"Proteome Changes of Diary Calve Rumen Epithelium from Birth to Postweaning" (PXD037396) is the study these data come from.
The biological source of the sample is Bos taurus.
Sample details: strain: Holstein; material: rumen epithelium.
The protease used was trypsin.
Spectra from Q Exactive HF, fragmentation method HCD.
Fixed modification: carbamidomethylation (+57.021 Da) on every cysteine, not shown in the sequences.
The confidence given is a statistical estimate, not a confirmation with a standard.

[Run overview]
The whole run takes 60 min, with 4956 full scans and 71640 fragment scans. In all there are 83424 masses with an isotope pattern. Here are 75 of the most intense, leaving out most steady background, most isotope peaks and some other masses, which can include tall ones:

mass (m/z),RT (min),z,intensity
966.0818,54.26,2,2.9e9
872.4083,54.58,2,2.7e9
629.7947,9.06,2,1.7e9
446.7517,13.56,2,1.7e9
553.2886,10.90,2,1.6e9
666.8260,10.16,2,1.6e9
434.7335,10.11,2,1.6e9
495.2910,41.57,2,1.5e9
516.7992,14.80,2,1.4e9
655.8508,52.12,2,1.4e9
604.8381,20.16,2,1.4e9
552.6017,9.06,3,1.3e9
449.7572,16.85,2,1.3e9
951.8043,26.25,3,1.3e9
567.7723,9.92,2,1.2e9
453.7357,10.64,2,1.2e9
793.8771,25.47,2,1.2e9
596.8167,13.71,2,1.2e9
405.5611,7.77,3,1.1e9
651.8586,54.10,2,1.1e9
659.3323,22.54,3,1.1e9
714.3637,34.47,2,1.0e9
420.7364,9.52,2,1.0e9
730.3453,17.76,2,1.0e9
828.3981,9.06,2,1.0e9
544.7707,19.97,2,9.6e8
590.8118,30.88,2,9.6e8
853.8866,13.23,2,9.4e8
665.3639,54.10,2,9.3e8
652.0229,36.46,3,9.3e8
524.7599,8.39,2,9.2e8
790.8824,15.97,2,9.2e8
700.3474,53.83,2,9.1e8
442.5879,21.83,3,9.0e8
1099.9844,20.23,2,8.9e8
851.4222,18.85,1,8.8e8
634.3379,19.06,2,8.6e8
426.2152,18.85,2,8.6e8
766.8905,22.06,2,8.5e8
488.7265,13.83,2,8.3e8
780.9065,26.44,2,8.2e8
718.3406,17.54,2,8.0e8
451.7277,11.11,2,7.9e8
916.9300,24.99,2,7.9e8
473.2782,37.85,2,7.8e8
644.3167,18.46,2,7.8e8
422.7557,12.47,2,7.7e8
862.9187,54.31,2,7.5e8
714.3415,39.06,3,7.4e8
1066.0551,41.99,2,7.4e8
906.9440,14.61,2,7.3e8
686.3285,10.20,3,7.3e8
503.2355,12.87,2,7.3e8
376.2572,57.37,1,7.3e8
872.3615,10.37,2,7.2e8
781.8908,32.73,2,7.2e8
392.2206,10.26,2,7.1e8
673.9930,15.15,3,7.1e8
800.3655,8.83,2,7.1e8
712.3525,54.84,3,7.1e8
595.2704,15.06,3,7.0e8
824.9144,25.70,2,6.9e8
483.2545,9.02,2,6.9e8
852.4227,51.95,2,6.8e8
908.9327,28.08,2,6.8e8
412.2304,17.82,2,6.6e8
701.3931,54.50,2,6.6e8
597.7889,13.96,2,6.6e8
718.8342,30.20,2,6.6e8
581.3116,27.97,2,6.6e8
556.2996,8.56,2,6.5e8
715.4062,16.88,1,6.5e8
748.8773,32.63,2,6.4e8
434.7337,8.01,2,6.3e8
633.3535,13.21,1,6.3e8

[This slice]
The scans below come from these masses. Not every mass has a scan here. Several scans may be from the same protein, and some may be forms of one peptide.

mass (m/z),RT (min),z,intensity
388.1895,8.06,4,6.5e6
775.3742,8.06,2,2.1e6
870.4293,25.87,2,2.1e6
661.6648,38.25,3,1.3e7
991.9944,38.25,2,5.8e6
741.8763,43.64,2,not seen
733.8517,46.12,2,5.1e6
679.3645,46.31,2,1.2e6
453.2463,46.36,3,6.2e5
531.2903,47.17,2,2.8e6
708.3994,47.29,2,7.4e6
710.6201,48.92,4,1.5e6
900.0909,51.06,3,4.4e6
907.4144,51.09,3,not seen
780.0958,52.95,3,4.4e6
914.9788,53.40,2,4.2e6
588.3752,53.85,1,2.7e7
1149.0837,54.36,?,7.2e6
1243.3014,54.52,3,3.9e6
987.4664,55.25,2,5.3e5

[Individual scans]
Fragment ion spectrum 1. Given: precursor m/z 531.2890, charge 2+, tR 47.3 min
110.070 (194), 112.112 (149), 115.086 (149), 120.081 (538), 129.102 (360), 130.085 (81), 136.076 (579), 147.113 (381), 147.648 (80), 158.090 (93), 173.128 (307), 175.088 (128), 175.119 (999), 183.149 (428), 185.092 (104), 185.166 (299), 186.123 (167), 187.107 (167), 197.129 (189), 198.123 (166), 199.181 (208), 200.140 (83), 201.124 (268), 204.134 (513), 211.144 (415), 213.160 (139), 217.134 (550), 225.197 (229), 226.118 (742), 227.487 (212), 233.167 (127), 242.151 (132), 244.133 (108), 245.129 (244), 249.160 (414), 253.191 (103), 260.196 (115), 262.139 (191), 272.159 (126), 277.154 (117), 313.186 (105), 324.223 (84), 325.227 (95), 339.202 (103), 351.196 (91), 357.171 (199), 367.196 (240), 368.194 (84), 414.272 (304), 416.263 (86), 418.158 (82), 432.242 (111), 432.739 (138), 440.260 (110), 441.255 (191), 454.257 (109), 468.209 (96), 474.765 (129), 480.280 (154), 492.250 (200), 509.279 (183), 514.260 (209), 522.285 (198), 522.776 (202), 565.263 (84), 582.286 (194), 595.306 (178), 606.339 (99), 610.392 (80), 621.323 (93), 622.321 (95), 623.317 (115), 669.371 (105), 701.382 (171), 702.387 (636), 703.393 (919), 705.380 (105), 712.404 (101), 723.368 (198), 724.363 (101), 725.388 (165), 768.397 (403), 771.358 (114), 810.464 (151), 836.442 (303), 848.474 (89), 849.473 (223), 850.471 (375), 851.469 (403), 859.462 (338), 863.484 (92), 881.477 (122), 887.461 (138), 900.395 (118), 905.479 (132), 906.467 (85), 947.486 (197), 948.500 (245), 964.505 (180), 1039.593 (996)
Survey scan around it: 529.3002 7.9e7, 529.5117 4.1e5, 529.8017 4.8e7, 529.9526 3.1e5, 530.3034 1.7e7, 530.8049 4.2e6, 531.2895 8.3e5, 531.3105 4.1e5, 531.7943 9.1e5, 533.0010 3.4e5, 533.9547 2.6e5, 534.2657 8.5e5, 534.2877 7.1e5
Proposed peptides:
1. PQIQDLYGK, 90%
Protein: Ras GTPase-activating-like protein IQGAP1 (IQGAP1, A0A3Q1MIB0)
What each peak is: 129.102 -> y(1)-H2O | 130.085 -> y(1)-NH3 | 136.076 -> immonium Y | 147.113 -> y(1) | 186.123 -> y(2)-H2O | 187.107 -> y(2)-NH3 | 198.123 -> a(2) | 204.134 -> y(2) | 226.118 -> b(2) | 339.202 -> b(3) | 367.196 -> y(3) | 480.280 -> y(4) | 522.776 -> p-NH3^2+ | 565.263 -> b(5)-NH3 | 582.286 -> b(5) | 595.306 -> y(5) | 723.368 -> y(6) | 836.442 -> y(7) | 947.486 -> y(8)-NH3 | 964.505 -> y(8)

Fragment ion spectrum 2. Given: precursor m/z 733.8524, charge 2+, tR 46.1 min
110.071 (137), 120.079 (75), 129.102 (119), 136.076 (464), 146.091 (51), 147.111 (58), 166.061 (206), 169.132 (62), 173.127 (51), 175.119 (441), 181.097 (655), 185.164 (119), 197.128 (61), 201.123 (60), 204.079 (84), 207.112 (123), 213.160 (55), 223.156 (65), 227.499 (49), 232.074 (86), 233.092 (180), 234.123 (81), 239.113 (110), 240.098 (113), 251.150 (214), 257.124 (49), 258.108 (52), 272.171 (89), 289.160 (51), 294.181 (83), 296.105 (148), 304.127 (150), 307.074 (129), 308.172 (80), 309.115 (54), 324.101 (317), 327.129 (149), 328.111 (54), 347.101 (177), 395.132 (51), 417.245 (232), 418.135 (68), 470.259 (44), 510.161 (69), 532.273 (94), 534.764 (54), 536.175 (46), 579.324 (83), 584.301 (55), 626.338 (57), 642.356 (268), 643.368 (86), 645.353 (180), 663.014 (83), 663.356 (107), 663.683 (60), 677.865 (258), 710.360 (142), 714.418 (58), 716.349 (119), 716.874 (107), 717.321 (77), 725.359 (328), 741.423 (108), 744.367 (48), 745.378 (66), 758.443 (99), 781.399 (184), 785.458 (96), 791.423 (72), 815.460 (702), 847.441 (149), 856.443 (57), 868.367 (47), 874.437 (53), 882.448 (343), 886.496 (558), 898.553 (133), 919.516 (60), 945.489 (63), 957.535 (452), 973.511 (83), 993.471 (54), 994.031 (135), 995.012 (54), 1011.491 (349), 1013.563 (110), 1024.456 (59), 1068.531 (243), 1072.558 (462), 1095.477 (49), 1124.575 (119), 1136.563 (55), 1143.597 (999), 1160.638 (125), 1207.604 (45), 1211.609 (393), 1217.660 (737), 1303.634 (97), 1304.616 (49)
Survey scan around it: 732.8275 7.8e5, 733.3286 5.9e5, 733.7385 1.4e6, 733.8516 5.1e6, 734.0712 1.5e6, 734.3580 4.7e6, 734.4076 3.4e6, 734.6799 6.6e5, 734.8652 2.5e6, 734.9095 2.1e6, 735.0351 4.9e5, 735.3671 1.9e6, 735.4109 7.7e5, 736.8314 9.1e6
Proposed peptides:
1. YCADAAGLLDLER, 99%
Protein: ACOT2 protein (ACOT2, A6QQA9)
What each peak is: 136.076 -> immonium Y | 175.119 -> y(1) | 258.108 -> internal ADA | 296.105 -> a(2) | 324.101 -> b(2) | 347.101 -> internal CAD | 395.132 -> b(3) | 417.245 -> y(3) | 418.135 -> internal CADA | 470.259 -> y(9)-H2O^2+ | 510.161 -> b(4) | 532.273 -> y(4) | 645.353 -> y(5) | 741.423 -> y(6)-NH3 | 758.443 -> y(6) | 815.460 -> y(7) | 886.496 -> y(8) | 957.535 -> y(9) | 1072.558 -> y(10) | 1143.597 -> y(11) | 1303.634 -> y(12)
Probable co-eluting peptide: QQSLETAMSFVAR/2 at m/z 734.36, with 257.124 -> b(2) | 579.324 -> y(5) | 710.360 -> y(6) | 781.399 -> y(7) | 882.448 -> y(8) | 1011.491 -> y(9) | 1124.575 -> y(10) | 1211.609 -> y(11)

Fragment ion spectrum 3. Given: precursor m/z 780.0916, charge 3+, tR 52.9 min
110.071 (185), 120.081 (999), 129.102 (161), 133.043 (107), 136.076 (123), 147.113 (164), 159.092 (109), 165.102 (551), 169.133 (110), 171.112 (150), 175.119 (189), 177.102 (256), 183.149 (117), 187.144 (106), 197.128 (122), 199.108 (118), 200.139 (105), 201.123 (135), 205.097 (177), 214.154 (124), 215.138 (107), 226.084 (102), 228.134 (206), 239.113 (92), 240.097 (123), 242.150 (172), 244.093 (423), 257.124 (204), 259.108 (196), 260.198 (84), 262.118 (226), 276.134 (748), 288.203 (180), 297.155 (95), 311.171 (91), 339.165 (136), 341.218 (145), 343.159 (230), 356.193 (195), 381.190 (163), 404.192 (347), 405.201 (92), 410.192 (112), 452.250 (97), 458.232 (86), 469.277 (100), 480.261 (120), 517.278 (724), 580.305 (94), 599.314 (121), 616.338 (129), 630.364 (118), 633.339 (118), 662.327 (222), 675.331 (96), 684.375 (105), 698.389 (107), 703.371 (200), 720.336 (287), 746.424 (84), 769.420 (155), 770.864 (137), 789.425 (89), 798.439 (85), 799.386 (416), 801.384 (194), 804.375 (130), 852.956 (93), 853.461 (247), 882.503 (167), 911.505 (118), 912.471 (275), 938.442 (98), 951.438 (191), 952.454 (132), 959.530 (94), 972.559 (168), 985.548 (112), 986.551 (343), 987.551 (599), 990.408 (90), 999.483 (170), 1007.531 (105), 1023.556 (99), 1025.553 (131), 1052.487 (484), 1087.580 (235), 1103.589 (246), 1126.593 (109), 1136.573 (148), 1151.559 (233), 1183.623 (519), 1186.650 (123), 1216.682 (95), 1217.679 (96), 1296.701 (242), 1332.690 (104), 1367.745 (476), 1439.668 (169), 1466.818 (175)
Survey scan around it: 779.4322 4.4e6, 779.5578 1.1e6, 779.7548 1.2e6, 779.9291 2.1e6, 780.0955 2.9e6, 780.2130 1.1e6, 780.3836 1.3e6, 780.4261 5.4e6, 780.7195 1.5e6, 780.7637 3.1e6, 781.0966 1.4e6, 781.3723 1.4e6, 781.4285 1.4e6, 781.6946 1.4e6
Proposed peptides:
1. FQQLVQQVALGTLLHCQNLK, 99%
Protein: Elongation factor Ts, mitochondrial (TSFM, P43896)
What each peak is: 110.071 -> immonium H | 120.081 -> immonium F | 129.102 -> y(1)-H2O | 133.043 -> immonium C(cam) | 147.113 -> y(1) | 242.150 -> internal ALG | 259.108 -> b(2)-NH3 | 260.198 -> y(2) | 276.134 -> b(2) | 341.218 -> internal QLV | 356.193 -> internal VQQ | 404.192 -> b(3) | 469.277 -> internal QQLV | 517.278 -> b(4) | 599.314 -> b(5)-NH3 | 616.338 -> b(5) | 662.327 -> y(5) | 684.375 -> y(12)^2+ | 789.425 -> y(14)-NH3^2+ | 799.386 -> y(6) | 852.956 -> y(15)-H2O^2+ | 853.461 -> y(15)-NH3^2+ | 911.505 -> y(16)^2+ | 912.471 -> y(7) | 959.530 -> y(17)-NH3^2+ | 1023.556 -> y(18)-NH3^2+ | 1025.553 -> y(8) | 1087.580 -> b(19)-H2O^2+ | 1126.593 -> y(9) | 1183.623 -> y(10) | 1296.701 -> y(11) | 1367.745 -> y(12) | 1466.818 -> y(13)

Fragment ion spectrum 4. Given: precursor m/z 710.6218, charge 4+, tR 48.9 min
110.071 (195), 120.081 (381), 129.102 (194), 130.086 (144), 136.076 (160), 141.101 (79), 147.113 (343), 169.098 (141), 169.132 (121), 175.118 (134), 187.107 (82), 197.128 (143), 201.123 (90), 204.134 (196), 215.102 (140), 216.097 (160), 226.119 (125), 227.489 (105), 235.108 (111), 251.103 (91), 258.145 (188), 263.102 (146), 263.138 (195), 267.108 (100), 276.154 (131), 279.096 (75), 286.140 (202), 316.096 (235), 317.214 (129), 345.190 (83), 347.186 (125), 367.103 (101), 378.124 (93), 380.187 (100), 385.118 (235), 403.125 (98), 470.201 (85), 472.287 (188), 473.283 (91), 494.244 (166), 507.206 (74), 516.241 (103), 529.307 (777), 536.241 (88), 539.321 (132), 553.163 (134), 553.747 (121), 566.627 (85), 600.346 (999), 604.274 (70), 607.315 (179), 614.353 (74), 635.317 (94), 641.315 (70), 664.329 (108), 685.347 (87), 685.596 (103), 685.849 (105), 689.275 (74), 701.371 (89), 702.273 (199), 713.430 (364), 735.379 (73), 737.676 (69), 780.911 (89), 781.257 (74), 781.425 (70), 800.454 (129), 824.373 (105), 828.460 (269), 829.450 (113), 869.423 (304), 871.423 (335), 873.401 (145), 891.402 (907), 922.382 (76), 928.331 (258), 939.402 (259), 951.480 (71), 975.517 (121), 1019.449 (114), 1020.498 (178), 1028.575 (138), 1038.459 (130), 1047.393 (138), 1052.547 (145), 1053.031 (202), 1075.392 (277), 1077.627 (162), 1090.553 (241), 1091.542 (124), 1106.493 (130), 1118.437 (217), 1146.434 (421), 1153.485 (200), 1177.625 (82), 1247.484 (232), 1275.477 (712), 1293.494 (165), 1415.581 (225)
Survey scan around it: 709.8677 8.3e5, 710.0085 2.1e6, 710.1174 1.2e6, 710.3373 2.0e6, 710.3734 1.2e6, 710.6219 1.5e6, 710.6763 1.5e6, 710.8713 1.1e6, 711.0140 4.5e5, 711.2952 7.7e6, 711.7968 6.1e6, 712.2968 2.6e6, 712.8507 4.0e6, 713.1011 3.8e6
Proposed peptides:
1. VPAGFYVGSYVHGAMHSPSLHNLVLGK picked at isotope +2, 90%
Protein: Elongation factor Ts, mitochondrial (TSFM, P43896)
What each peak is: 110.071 -> immonium H | 120.081 -> immonium F | 129.102 -> y(1)-H2O | 130.086 -> y(1)-NH3 | 136.076 -> immonium Y | 147.113 -> y(1) | 169.132 -> a(2) | 187.107 -> y(2)-NH3 | 197.128 -> b(2) | 204.134 -> y(2) | 317.214 -> y(3) | 539.321 -> y(10)^2+ | 566.627 -> y(16)^3+ | 635.317 -> b(6) | 685.347 -> y(26)^4+ | 685.596 -> y(26)^4+ M+1 | 685.849 -> y(26)^4+ M+2 | 780.911 -> y(15)^2+ | 1020.498 -> b(20)-H2O^2+ | 1052.547 -> y(20)^2+ | 1077.627 -> y(10)

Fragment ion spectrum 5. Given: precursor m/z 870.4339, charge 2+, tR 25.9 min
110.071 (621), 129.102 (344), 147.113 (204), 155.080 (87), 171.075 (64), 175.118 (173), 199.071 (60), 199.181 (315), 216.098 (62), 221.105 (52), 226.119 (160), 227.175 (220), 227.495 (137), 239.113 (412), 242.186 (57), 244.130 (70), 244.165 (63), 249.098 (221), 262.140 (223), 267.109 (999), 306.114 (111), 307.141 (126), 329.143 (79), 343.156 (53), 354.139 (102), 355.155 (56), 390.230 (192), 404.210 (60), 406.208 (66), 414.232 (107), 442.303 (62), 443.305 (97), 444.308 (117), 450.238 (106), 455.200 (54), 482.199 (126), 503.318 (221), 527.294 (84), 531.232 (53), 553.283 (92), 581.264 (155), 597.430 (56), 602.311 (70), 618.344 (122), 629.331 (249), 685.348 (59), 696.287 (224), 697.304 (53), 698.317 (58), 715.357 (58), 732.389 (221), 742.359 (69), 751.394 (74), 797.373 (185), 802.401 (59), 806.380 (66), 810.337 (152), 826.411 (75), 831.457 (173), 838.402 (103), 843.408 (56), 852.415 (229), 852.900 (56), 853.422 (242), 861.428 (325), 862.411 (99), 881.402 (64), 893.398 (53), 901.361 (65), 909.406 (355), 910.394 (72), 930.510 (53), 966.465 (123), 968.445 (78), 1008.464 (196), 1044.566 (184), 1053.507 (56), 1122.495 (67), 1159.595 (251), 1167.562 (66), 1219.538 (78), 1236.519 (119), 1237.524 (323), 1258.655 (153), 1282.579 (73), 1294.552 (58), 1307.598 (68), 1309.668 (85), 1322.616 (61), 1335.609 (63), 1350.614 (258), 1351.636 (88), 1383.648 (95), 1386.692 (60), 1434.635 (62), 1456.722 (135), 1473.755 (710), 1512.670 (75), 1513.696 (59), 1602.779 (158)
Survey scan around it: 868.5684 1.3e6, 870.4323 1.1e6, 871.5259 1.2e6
Proposed peptides:
1. HESQVDNVVNDLKDK, 99%
Protein: Receptor expression-enhancing protein 5 (REEP5, Q29RM3)
What each peak is: 110.071 -> immonium H | 129.102 -> y(1)-H2O | 147.113 -> y(1) | 216.098 -> internal SQ | 239.113 -> a(2) | 242.186 -> internal LK | 244.130 -> y(2)-H2O | 249.098 -> b(2)-H2O | 262.140 -> y(2) | 267.109 -> b(2) | 329.143 -> internal VDN | 354.139 -> b(3) | 390.230 -> y(3) | 455.200 -> b(8)^2+ | 482.199 -> b(4) | 503.318 -> y(4) | 581.264 -> b(5) | 618.344 -> y(5) | 685.348 -> y(12)-NH3^2+ | 696.287 -> b(6) | 715.357 -> y(6)-NH3 | 732.389 -> y(6) | 797.373 -> b(14)^2+ | 810.337 -> b(7) | 831.457 -> y(7) | 861.428 -> p-H2O^2+ | 909.406 -> b(8) | 930.510 -> y(8) | 1008.464 -> b(9) | 1044.566 -> y(9) | 1159.595 -> y(10) | 1219.538 -> b(11)-H2O | 1237.524 -> b(11) | 1258.655 -> y(11) | 1350.614 -> b(12) | 1456.722 -> y(13)-NH3 | 1473.755 -> y(13) | 1602.779 -> y(14)

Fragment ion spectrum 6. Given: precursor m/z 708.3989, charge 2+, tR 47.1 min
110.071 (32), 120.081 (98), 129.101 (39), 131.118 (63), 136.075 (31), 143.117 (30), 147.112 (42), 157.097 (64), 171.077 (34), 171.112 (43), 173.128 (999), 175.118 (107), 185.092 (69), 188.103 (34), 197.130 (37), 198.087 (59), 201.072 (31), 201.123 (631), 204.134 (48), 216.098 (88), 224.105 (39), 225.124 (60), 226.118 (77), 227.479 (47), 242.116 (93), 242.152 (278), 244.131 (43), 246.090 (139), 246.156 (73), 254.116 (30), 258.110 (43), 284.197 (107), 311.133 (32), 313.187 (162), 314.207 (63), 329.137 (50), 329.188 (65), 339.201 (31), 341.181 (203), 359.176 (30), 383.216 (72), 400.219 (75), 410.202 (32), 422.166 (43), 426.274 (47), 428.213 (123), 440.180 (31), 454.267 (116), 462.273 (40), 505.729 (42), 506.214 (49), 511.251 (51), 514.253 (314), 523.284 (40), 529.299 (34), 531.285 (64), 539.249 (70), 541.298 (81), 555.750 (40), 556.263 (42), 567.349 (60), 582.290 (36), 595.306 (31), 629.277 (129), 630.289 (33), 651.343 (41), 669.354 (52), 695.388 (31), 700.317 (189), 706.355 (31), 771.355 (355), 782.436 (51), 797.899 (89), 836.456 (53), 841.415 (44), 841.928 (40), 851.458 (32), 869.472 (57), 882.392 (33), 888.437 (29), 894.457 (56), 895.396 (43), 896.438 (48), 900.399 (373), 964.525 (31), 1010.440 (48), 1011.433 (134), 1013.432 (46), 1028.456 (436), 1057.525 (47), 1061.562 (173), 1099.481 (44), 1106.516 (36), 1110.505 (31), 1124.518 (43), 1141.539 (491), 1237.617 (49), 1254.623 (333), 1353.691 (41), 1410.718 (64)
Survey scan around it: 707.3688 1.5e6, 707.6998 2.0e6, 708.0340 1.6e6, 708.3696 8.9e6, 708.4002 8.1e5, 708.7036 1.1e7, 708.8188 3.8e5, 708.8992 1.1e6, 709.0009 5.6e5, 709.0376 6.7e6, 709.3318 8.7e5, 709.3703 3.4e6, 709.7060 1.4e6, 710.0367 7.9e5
Relative to scan 1, the neutral mass is about 354.22 Da heavier. Recurring here: scan 1's y(1), y(2), y(5), y(7) and y(8).
Proposed peptides:
1. LGLAPQIQDLYGK, 90%
Protein: Ras GTPase-activating-like protein IQGAP1 (IQGAP1, A0A3Q1MIB0)
What each peak is: 129.101 -> y(1)-H2O | 136.075 -> immonium Y | 143.117 -> a(2) | 147.112 -> y(1) | 171.112 -> b(2) | 204.134 -> y(2) | 284.197 -> b(3) | 462.273 -> y(4)-H2O | 531.285 -> y(9)^2+ | 595.306 -> y(5) | 836.456 -> y(7) | 964.525 -> y(8) | 1061.562 -> y(9)

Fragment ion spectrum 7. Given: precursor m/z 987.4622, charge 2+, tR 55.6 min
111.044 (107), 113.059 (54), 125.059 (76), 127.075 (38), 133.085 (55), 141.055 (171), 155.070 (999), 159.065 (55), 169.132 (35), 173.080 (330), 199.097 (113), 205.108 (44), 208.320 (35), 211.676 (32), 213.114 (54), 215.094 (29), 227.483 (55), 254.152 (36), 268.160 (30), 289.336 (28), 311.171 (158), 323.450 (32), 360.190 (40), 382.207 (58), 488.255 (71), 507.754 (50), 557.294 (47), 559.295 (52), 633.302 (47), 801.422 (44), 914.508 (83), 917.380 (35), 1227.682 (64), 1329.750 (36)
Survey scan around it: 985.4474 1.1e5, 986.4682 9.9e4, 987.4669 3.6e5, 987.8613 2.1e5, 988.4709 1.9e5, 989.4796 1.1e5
Proposed peptides:
1. SDEDYLYREELAGFHK picked at isotope +2, 60%
Protein: NADPH--cytochrome P450 reductase (POR, Q3SYT8), if the peptide is right
What each peak is: 488.255 -> y(4) | 559.295 -> y(5) | 801.422 -> y(7)

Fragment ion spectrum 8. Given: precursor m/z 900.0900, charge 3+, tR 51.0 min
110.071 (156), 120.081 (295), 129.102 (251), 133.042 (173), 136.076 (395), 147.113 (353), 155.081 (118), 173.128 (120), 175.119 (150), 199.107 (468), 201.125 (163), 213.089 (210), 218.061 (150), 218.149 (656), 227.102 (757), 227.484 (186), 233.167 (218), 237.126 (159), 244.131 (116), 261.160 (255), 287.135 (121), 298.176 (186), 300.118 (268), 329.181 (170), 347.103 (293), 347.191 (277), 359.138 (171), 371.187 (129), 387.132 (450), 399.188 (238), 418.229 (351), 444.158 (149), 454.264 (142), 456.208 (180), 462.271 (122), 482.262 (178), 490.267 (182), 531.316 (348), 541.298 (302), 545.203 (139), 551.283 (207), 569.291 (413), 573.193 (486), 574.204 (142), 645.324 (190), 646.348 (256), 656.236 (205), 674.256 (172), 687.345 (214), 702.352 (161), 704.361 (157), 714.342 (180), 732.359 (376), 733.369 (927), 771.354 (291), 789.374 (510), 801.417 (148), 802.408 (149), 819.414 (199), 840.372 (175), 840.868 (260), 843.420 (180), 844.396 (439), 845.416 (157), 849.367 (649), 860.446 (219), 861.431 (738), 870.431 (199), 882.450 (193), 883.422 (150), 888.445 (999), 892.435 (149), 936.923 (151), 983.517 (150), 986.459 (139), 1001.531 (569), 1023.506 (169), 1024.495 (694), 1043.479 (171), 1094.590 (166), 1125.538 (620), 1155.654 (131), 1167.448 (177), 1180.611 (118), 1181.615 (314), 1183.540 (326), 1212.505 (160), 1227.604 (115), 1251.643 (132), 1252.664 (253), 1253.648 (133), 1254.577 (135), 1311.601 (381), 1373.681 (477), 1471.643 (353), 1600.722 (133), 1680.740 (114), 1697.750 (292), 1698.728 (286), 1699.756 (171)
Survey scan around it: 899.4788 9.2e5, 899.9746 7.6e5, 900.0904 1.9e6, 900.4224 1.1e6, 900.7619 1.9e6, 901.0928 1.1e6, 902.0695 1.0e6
Proposed peptides:
1. SPDVGLYGVIPECGETYQSDLAEAK, 99%
Protein: Ras GTPase-activating-like protein IQGAP1 (IQGAP1, A0A3Q1MIB0)
What each peak is: 129.102 -> y(1)-H2O | 133.042 -> immonium C(cam) | 136.076 -> immonium Y | 147.113 -> y(1) | 199.107 -> internal PE-CO | 201.125 -> y(2)-NH3 | 218.061 -> internal CG | 218.149 -> y(2) | 227.102 -> internal PE | 300.118 -> b(3) | 329.181 -> y(3)-H2O | 347.103 -> internal ECG | 347.191 -> y(3) | 387.132 -> internal PEC | 399.188 -> b(4) | 418.229 -> y(4) | 456.208 -> b(5) | 482.262 -> internal PDVGL | 531.316 -> y(5) | 541.298 -> a(6) | 551.283 -> b(6)-H2O | 569.291 -> b(6) | 573.193 -> internal PECGE | 645.324 -> internal PDVGLY | 646.348 -> y(6) | 704.361 -> a(7) | 714.342 -> b(7)-H2O | 732.359 -> b(7) | 733.369 -> y(7) | 771.354 -> b(8)-H2O | 789.374 -> b(8) | 840.372 -> y(15)-H2O^2+ | 840.868 -> y(15)-NH3^2+ | 843.420 -> y(8)-H2O | 844.396 -> y(8)-NH3 | 849.367 -> y(15)^2+ | 860.446 -> a(9) | 861.431 -> y(8) | 870.431 -> b(9)-H2O | 888.445 -> b(9) | 983.517 -> b(10)-H2O | 1001.531 -> b(10) | 1024.495 -> y(9) | 1125.538 -> y(10) | 1227.604 -> b(12) | 1254.577 -> y(11) | 1311.601 -> y(12) | 1471.643 -> y(13) | 1697.750 -> y(15)

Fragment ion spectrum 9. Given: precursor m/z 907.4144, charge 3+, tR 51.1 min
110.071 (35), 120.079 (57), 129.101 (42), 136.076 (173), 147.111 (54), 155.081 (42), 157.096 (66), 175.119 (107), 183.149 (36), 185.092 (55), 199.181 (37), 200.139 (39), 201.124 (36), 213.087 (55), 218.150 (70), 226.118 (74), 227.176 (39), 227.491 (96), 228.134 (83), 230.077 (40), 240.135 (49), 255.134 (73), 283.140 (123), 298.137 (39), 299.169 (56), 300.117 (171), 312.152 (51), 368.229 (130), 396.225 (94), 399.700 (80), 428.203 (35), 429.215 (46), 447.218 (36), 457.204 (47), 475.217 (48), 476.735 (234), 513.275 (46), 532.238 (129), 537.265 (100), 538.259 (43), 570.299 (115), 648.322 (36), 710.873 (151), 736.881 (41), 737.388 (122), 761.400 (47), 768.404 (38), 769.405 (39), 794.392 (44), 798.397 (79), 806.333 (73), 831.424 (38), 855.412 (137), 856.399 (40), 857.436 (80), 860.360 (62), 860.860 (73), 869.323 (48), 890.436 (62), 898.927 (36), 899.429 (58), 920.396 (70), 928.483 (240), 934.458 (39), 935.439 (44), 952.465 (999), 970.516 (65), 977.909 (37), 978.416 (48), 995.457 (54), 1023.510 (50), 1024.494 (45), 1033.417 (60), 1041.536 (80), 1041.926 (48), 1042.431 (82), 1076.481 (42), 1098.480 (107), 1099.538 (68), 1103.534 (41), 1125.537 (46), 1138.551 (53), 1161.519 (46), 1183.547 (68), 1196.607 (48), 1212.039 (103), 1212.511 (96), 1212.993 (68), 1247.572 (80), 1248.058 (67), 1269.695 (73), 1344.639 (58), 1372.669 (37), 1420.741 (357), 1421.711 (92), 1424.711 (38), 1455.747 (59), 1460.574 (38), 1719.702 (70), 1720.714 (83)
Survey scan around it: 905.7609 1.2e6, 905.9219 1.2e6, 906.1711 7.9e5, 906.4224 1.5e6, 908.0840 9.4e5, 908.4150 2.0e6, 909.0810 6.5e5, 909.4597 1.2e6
Proposed peptides:
1. SPDVGLYGVIPECGETYQSDLAEAK, carrying a sodium ion in place of a proton (+21.982 Da) at an undetermined site, 40%
Protein: Ras GTPase-activating-like protein IQGAP1 (IQGAP1, A0A3Q1MIB0), if the peptide is right
What each peak is: 129.101 -> y(1)-H2O | 136.076 -> immonium Y | 147.111 -> y(1) | 157.096 -> a(2) | 185.092 -> b(2) | 200.139 -> y(2)-H2O | 201.124 -> y(2)-NH3 | 218.150 -> y(2) | 300.117 -> b(3) | 860.360 -> y(15)^2+ | 860.860 -> y(15)^2+ M+1 | 1024.494 -> y(9) | 1076.481 -> y(19)^2+ | 1125.537 -> y(10) | 1161.519 -> y(21)^2+ | 1719.702 -> y(15) | 1720.714 -> y(15) M+1

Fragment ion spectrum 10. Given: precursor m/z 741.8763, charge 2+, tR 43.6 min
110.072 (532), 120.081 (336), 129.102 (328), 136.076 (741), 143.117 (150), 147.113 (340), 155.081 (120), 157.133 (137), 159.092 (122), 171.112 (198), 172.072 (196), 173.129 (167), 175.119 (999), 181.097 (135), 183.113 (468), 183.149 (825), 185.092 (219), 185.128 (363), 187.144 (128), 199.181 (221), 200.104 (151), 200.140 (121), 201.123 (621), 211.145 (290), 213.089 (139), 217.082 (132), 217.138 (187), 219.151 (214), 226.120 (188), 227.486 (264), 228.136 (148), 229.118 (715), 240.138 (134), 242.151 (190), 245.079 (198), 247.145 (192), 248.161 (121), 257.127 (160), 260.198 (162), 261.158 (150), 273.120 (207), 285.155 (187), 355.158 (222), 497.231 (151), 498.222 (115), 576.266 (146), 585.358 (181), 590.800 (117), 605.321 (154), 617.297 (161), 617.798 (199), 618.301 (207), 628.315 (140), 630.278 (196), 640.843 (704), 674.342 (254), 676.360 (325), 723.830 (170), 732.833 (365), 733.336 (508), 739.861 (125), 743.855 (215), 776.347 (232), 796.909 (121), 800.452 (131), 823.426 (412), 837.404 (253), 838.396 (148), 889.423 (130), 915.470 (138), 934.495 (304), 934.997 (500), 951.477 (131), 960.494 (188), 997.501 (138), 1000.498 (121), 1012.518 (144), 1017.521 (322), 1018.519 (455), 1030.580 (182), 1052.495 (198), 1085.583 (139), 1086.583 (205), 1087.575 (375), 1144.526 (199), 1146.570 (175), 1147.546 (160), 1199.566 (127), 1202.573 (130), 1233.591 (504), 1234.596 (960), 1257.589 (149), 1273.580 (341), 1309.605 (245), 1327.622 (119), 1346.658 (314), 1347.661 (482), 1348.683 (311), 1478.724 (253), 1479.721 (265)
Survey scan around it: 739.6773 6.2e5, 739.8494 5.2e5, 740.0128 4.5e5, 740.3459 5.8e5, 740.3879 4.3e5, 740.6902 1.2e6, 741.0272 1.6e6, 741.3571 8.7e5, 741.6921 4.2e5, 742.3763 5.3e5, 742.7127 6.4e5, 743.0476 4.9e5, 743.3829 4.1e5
Proposed peptides:
1. IAVFYIAEGQEDK, 90%
Protein: Ral GTPase activating protein catalytic subunit alpha 2 (RALGAPA2, A0A3Q1NIX8)
What each peak is: 120.081 -> immonium F | 129.102 -> y(1)-H2O | 136.076 -> immonium Y | 147.113 -> y(1) | 157.133 -> a(2) | 185.128 -> b(2) | 576.266 -> y(5) | 776.347 -> y(7) | 889.423 -> y(8) | 1052.495 -> y(9) | 1199.566 -> y(10)
Probable co-eluting peptide: LDETGNLMISEGHFASETIR/3 at m/z 740.69, with 175.119 -> y(1) | 229.118 -> b(2) | 630.278 -> b(6) | 960.494 -> y(8) | 1017.521 -> y(9) | 1233.591 -> y(11)

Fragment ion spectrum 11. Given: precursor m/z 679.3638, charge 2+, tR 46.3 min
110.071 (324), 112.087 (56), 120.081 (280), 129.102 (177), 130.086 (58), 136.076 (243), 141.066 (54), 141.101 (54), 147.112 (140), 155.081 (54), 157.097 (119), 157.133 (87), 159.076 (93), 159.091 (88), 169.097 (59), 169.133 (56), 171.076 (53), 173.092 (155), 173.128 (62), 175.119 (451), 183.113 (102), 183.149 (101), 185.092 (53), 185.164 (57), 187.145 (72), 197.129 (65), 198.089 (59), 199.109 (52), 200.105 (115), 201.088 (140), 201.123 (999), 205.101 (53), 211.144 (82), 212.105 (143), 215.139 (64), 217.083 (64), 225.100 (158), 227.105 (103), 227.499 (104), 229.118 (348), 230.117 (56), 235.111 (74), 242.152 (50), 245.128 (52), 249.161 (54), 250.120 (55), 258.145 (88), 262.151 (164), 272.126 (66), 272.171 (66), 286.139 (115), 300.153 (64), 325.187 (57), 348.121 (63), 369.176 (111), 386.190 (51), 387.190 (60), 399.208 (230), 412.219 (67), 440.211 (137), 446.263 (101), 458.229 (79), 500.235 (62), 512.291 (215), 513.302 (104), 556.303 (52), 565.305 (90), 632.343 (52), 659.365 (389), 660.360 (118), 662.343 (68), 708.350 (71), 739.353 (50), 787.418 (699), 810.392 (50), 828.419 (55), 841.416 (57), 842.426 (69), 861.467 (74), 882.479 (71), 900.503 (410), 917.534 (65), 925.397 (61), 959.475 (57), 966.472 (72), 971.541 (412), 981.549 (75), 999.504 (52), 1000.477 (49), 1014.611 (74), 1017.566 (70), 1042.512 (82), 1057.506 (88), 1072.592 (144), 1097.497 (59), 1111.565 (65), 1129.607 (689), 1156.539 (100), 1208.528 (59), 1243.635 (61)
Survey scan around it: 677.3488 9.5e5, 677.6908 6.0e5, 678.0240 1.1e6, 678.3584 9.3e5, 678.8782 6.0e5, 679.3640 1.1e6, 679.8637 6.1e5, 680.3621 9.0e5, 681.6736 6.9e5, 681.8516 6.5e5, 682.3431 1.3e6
Proposed peptides:
1. DIGTAIQFLHSR, 99%
Protein: MAP kinase-activated protein kinase 3 (MAPKAPK3, Q3SYZ2)
What each peak is: 110.071 -> immonium H | 112.087 -> immonium R-NH3 | 120.081 -> immonium F | 141.066 -> internal GT-H2O | 155.081 -> internal TA-H2O | 159.076 -> internal GT | 173.092 -> internal TA | 175.119 -> y(1) | 201.123 -> a(2) | 229.118 -> b(2) | 242.152 -> internal IQ | 245.128 -> y(2)-NH3 | 258.145 -> a(3) | 262.151 -> y(2) | 286.139 -> b(3) | 369.176 -> b(4)-H2O | 387.190 -> b(4) | 399.208 -> y(3) | 440.211 -> b(5)-H2O | 458.229 -> b(5) | 512.291 -> y(4) | 556.303 -> y(10)-H2O^2+ | 565.305 -> y(10)^2+ | 659.365 -> y(5) | 787.418 -> y(6) | 828.419 -> b(8)-H2O | 882.479 -> y(7)-H2O | 900.503 -> y(7) | 971.541 -> y(8) | 1072.592 -> y(9) | 1129.607 -> y(10)

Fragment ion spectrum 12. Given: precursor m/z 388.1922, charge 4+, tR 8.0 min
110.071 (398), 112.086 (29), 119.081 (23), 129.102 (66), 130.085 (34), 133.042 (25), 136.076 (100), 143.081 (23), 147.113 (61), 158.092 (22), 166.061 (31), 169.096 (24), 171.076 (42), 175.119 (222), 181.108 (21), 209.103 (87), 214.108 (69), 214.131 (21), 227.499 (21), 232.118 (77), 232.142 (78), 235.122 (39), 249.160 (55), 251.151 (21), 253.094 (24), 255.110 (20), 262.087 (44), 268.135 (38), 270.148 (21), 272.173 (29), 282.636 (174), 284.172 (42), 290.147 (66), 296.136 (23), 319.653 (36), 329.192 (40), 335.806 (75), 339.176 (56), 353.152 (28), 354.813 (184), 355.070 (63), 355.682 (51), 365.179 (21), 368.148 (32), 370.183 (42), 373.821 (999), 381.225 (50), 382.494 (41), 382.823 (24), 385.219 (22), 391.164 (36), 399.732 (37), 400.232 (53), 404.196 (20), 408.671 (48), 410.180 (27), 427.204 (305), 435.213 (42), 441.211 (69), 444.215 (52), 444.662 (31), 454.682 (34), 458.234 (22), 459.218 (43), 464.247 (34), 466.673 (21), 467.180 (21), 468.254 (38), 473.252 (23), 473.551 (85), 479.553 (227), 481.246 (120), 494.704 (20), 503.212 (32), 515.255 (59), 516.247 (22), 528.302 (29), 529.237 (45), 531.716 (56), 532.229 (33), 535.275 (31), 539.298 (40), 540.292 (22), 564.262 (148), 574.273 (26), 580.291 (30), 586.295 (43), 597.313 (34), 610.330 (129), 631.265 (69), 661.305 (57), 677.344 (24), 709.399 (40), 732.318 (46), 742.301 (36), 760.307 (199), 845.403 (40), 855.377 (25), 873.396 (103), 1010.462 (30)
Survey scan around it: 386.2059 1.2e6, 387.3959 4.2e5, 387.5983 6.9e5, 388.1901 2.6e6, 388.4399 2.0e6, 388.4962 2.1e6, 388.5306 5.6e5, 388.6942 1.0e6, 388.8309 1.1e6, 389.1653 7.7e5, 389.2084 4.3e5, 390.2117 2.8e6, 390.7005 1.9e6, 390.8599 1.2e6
Proposed peptides:
1. AHSGQVTCVAASPHK, 99%
Protein: Methylosome protein WDR77 (WDR77, Q5E9I7)
What each peak is: 110.071 -> immonium H | 129.102 -> y(1)-H2O | 130.085 -> y(1)-NH3 | 133.042 -> immonium C(cam) | 147.113 -> y(1) | 181.108 -> a(2) | 209.103 -> b(2) | 268.135 -> a(3) | 270.148 -> y(5)^2+ | 284.172 -> y(2) | 296.136 -> b(3) | 353.152 -> b(4) | 381.225 -> y(3) | 435.213 -> y(8)^2+ | 468.254 -> y(4) | 535.275 -> y(10)^2+ | 539.298 -> y(5) | 580.291 -> b(6) | 610.330 -> y(6) | 709.399 -> y(7)
Probable co-eluting peptide: LDRETEELHHDR/4 at m/z 388.19, with 175.119 -> y(1) | 290.147 -> y(2) | 385.219 -> b(3) | 427.204 -> y(3) | 564.262 -> y(4) | 677.344 -> y(5) | 873.396 -> b(7)

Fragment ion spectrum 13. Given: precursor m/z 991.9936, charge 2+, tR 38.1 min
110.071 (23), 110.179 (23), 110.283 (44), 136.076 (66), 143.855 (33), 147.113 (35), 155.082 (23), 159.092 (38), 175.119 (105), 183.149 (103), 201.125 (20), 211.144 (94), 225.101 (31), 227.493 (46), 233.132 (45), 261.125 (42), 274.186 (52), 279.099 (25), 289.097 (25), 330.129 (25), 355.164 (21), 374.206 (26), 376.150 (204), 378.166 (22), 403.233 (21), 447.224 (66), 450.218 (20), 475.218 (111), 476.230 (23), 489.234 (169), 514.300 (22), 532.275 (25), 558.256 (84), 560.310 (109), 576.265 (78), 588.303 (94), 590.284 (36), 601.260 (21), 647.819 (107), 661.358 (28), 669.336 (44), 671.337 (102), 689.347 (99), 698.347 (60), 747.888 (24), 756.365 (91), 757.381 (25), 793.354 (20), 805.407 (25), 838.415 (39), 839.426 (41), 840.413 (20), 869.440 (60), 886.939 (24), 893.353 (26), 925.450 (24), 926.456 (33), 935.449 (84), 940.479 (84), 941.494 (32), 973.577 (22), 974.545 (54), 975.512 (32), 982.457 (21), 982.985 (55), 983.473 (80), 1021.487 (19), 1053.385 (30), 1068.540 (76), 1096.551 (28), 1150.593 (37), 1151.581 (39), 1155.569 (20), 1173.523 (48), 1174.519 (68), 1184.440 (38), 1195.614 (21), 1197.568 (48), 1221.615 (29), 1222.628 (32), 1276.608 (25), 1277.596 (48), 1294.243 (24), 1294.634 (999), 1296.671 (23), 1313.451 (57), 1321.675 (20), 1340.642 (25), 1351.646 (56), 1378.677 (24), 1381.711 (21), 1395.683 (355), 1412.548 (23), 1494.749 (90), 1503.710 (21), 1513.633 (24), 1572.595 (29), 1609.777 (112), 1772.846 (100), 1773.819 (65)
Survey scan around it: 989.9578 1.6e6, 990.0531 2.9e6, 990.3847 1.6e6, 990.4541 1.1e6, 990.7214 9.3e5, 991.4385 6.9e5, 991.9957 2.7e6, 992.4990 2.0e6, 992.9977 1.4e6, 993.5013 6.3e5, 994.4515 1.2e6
Proposed peptides:
1. LPYDVTPEQALSHEEVR, 99%
Protein: Ras GTPase-activating-like protein IQGAP1 (IQGAP1, A0A3Q1MIB0)
What each peak is: 110.071 -> immonium H | 136.076 -> immonium Y | 175.119 -> y(1) | 183.149 -> a(2) | 201.125 -> internal VT | 211.144 -> b(2) | 274.186 -> y(2) | 279.099 -> internal YD | 374.206 -> b(3) | 376.150 -> internal PYD | 378.166 -> internal YDV | 403.233 -> y(3) | 475.218 -> internal PYDV | 489.234 -> b(4) | 532.275 -> y(4) | 560.310 -> a(5) | 576.265 -> internal PYDVT | 588.303 -> b(5) | 590.284 -> y(10)-H2O^2+ | 647.819 -> y(11)^2+ | 661.358 -> a(6) | 669.336 -> y(5) | 671.337 -> b(6)-H2O | 689.347 -> b(6) | 698.347 -> y(12)^2+ | 747.888 -> y(13)^2+ | 756.365 -> y(6) | 805.407 -> y(14)^2+ | 869.440 -> y(7) | 886.939 -> y(15)^2+ | 926.456 -> y(16)-H2O^2+ | 935.449 -> y(16)^2+ | 940.479 -> y(8) | 982.985 -> p-H2O^2+ | 983.473 -> p-NH3^2+ | 1068.540 -> y(9) | 1197.568 -> y(10) | 1276.608 -> y(11)-H2O | 1277.596 -> y(11)-NH3 | 1294.634 -> y(11) | 1378.677 -> y(12)-NH3 | 1395.683 -> y(12) | 1494.749 -> y(13) | 1609.777 -> y(14) | 1772.846 -> y(15)

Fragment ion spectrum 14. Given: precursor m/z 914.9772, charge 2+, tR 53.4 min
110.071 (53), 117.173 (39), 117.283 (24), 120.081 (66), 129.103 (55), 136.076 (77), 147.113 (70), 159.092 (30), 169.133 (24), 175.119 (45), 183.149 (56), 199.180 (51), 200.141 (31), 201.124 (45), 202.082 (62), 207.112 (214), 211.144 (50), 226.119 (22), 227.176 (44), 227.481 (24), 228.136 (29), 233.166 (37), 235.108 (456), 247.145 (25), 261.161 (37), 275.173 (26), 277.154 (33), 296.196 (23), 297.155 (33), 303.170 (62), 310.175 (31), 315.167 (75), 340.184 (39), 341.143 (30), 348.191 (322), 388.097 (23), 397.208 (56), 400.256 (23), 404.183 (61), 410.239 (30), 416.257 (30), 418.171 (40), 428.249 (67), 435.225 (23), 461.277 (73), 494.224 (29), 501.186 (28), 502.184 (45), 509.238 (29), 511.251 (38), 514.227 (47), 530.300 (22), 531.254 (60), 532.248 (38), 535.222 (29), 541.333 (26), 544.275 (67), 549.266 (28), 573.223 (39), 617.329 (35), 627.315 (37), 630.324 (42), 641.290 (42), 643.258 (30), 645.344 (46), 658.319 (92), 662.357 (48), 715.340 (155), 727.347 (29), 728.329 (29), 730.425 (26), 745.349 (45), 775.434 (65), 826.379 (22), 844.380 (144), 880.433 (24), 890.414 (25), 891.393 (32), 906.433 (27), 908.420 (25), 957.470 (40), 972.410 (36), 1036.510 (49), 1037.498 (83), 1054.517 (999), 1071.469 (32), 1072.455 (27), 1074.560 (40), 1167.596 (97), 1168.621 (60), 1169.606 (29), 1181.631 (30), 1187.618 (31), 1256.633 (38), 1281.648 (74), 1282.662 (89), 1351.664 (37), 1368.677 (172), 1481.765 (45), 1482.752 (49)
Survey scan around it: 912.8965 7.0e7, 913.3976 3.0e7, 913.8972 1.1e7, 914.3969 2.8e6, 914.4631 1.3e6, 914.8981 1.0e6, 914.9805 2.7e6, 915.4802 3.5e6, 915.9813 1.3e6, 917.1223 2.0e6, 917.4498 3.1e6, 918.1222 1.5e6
Proposed peptides:
1. AYLLSNIPIEGNFSYK, 99%
Protein: a variant or close relative of Prolactin-inducible protein homolog (PIP, P60986)
What each peak is: 120.081 -> immonium F | 129.103 -> y(1)-H2O | 136.076 -> immonium Y | 147.113 -> y(1) | 183.149 -> internal IP-CO | 199.180 -> internal LL-CO | 200.141 -> internal NI-CO | 201.124 -> internal LS | 202.082 -> internal SN | 207.112 -> a(2) | 211.144 -> internal IP | 227.176 -> internal LL | 228.136 -> internal NI | 235.108 -> b(2) | 277.154 -> internal YL | 297.155 -> internal LSN-H2O | 310.175 -> y(2) | 315.167 -> internal LSN | 340.184 -> internal PIE | 348.191 -> b(3) | 397.208 -> y(3) | 428.249 -> internal LLSN | 461.277 -> b(4) | 511.251 -> internal PIEGN | 530.300 -> b(5)-H2O | 544.275 -> y(4) | 641.290 -> y(5)-NH3 | 658.319 -> y(5) | 662.357 -> b(6) | 715.340 -> y(6) | 775.434 -> b(7) | 826.379 -> y(7)-H2O | 844.380 -> y(7) | 957.470 -> y(8) | 1036.510 -> y(9)-H2O | 1037.498 -> y(9)-NH3 | 1054.517 -> y(9) | 1167.596 -> y(10) | 1281.648 -> y(11) | 1282.662 -> y(11) M+1 | 1351.664 -> y(12)-NH3 | 1368.677 -> y(12) | 1481.765 -> y(13)

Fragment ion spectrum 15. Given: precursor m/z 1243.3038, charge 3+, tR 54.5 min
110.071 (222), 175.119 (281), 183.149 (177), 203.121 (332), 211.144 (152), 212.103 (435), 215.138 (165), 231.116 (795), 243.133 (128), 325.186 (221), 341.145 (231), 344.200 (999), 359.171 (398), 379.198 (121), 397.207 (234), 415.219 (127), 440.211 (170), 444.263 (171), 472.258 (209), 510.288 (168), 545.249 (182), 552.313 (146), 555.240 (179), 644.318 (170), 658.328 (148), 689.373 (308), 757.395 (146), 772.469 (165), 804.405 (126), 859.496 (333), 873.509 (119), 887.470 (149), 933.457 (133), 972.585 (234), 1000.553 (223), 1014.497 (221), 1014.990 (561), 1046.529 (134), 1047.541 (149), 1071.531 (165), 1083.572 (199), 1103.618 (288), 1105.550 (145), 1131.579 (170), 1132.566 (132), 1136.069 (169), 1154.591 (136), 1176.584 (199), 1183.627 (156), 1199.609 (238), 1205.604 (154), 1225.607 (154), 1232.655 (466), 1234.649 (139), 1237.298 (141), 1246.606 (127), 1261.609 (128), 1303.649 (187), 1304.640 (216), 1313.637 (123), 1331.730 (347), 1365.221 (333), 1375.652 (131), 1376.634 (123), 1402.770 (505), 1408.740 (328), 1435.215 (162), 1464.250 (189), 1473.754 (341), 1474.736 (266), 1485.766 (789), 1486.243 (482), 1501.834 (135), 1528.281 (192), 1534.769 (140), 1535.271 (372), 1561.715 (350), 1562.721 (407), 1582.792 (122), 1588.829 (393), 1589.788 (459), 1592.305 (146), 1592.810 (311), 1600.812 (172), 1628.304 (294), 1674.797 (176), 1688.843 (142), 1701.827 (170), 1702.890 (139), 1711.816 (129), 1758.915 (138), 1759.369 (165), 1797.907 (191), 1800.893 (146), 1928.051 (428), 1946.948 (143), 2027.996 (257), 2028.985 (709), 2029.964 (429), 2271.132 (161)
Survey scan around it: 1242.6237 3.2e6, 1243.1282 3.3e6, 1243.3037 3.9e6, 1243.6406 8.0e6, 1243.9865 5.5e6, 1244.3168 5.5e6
Proposed peptides:
1. ELATLQQQSPEHSLTHPELSVAVEMLSSVALINR, 90%
Protein: Ras GTPase-activating-like protein IQGAP1 (IQGAP1, A0A3Q1MIB0)
What each peak is: 110.071 -> immonium H | 175.119 -> y(1) | 215.138 -> a(2) | 243.133 -> b(2) | 397.207 -> b(4)-H2O | 415.219 -> b(4) | 510.288 -> b(5)-H2O | 552.313 -> y(10)^2+ | 772.469 -> y(7) | 859.496 -> y(8) | 972.585 -> y(9) | 1083.572 -> y(20)^2+ | 1103.618 -> y(10) | 1105.550 -> b(20)-NH3^2+ | 1154.591 -> b(21)-H2O^2+ | 1183.627 -> y(22)^2+ | 1225.607 -> b(11) | 1232.655 -> y(11) | 1237.298 -> p-H2O^3+ | 1304.640 -> b(24)-NH3^2+ | 1331.730 -> y(12) | 1365.221 -> y(25)^2+ | 1402.770 -> y(13) | 1408.740 -> y(26)^2+ | 1435.215 -> b(26)^2+ | 1464.250 -> y(27)-NH3^2+ | 1501.834 -> y(14) | 1528.281 -> y(28)-NH3^2+ | 1592.305 -> y(29)-NH3^2+ | 1592.810 -> y(29)-NH3^2+ M+1 | 1600.812 -> y(29)^2+ | 1800.893 -> b(16) | 1928.051 -> y(18)

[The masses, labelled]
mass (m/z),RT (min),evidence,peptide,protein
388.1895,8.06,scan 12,AHSGQVTCVAASPHK,WDR77
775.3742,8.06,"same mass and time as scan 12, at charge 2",AHSGQVTCVAASPHK,WDR77
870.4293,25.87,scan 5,HESQVDNVVNDLKDK,REEP5
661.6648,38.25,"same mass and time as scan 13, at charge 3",LPYDVTPEQALSHEEVR,IQGAP1
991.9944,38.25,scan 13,LPYDVTPEQALSHEEVR,IQGAP1
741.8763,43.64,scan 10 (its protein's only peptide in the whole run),IAVFYIAEGQEDK,RALGAPA2 (rests on one peptide)
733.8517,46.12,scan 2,YCADAAGLLDLER,ACOT2
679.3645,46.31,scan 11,DIGTAIQFLHSR,MAPKAPK3
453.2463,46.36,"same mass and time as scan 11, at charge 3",DIGTAIQFLHSR,MAPKAPK3
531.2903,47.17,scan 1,PQIQDLYGK,IQGAP1
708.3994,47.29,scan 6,LGLAPQIQDLYGK,IQGAP1
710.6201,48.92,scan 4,VPAGFYVGSYVHGAMHSPSLHNLVLGK picked at isotope +2,TSFM
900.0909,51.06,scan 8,SPDVGLYGVIPECGETYQSDLAEAK,IQGAP1
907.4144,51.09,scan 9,SPDVGLYGVIPECGETYQSDLAEAK with a sodium ion in place of a proton (+21.982 Da); the site is not settled (only a guess),"IQGAP1, if the peptide is right"
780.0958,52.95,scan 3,FQQLVQQVALGTLLHCQNLK,TSFM
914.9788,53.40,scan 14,AYLLSNIPIEGNFSYK,a variant or close relative of PIP
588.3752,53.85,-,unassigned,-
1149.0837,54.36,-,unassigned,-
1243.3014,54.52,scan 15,ELATLQQQSPEHSLTHPELSVAVEMLSSVALINR,IQGAP1
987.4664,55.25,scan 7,SDEDYLYREELAGFHK picked at isotope +2 (uncertain),"POR, if the peptide is right"

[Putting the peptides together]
- Scans 1, 6, 8, 13 and 15: 5 peptides of Ras GTPase-activating-like protein IQGAP1 (IQGAP1, A0A3Q1MIB0). These scans cover residues 162-174, 432-465, 648-672 and 1112-1128 of its 1657 residues. Scan 9 may belong here too.
- Scans 3 and 4: 2 peptides of Elongation factor Ts, mitochondrial (TSFM, P43896). These scans cover residues 147-166 and 220-246 of its 338 residues.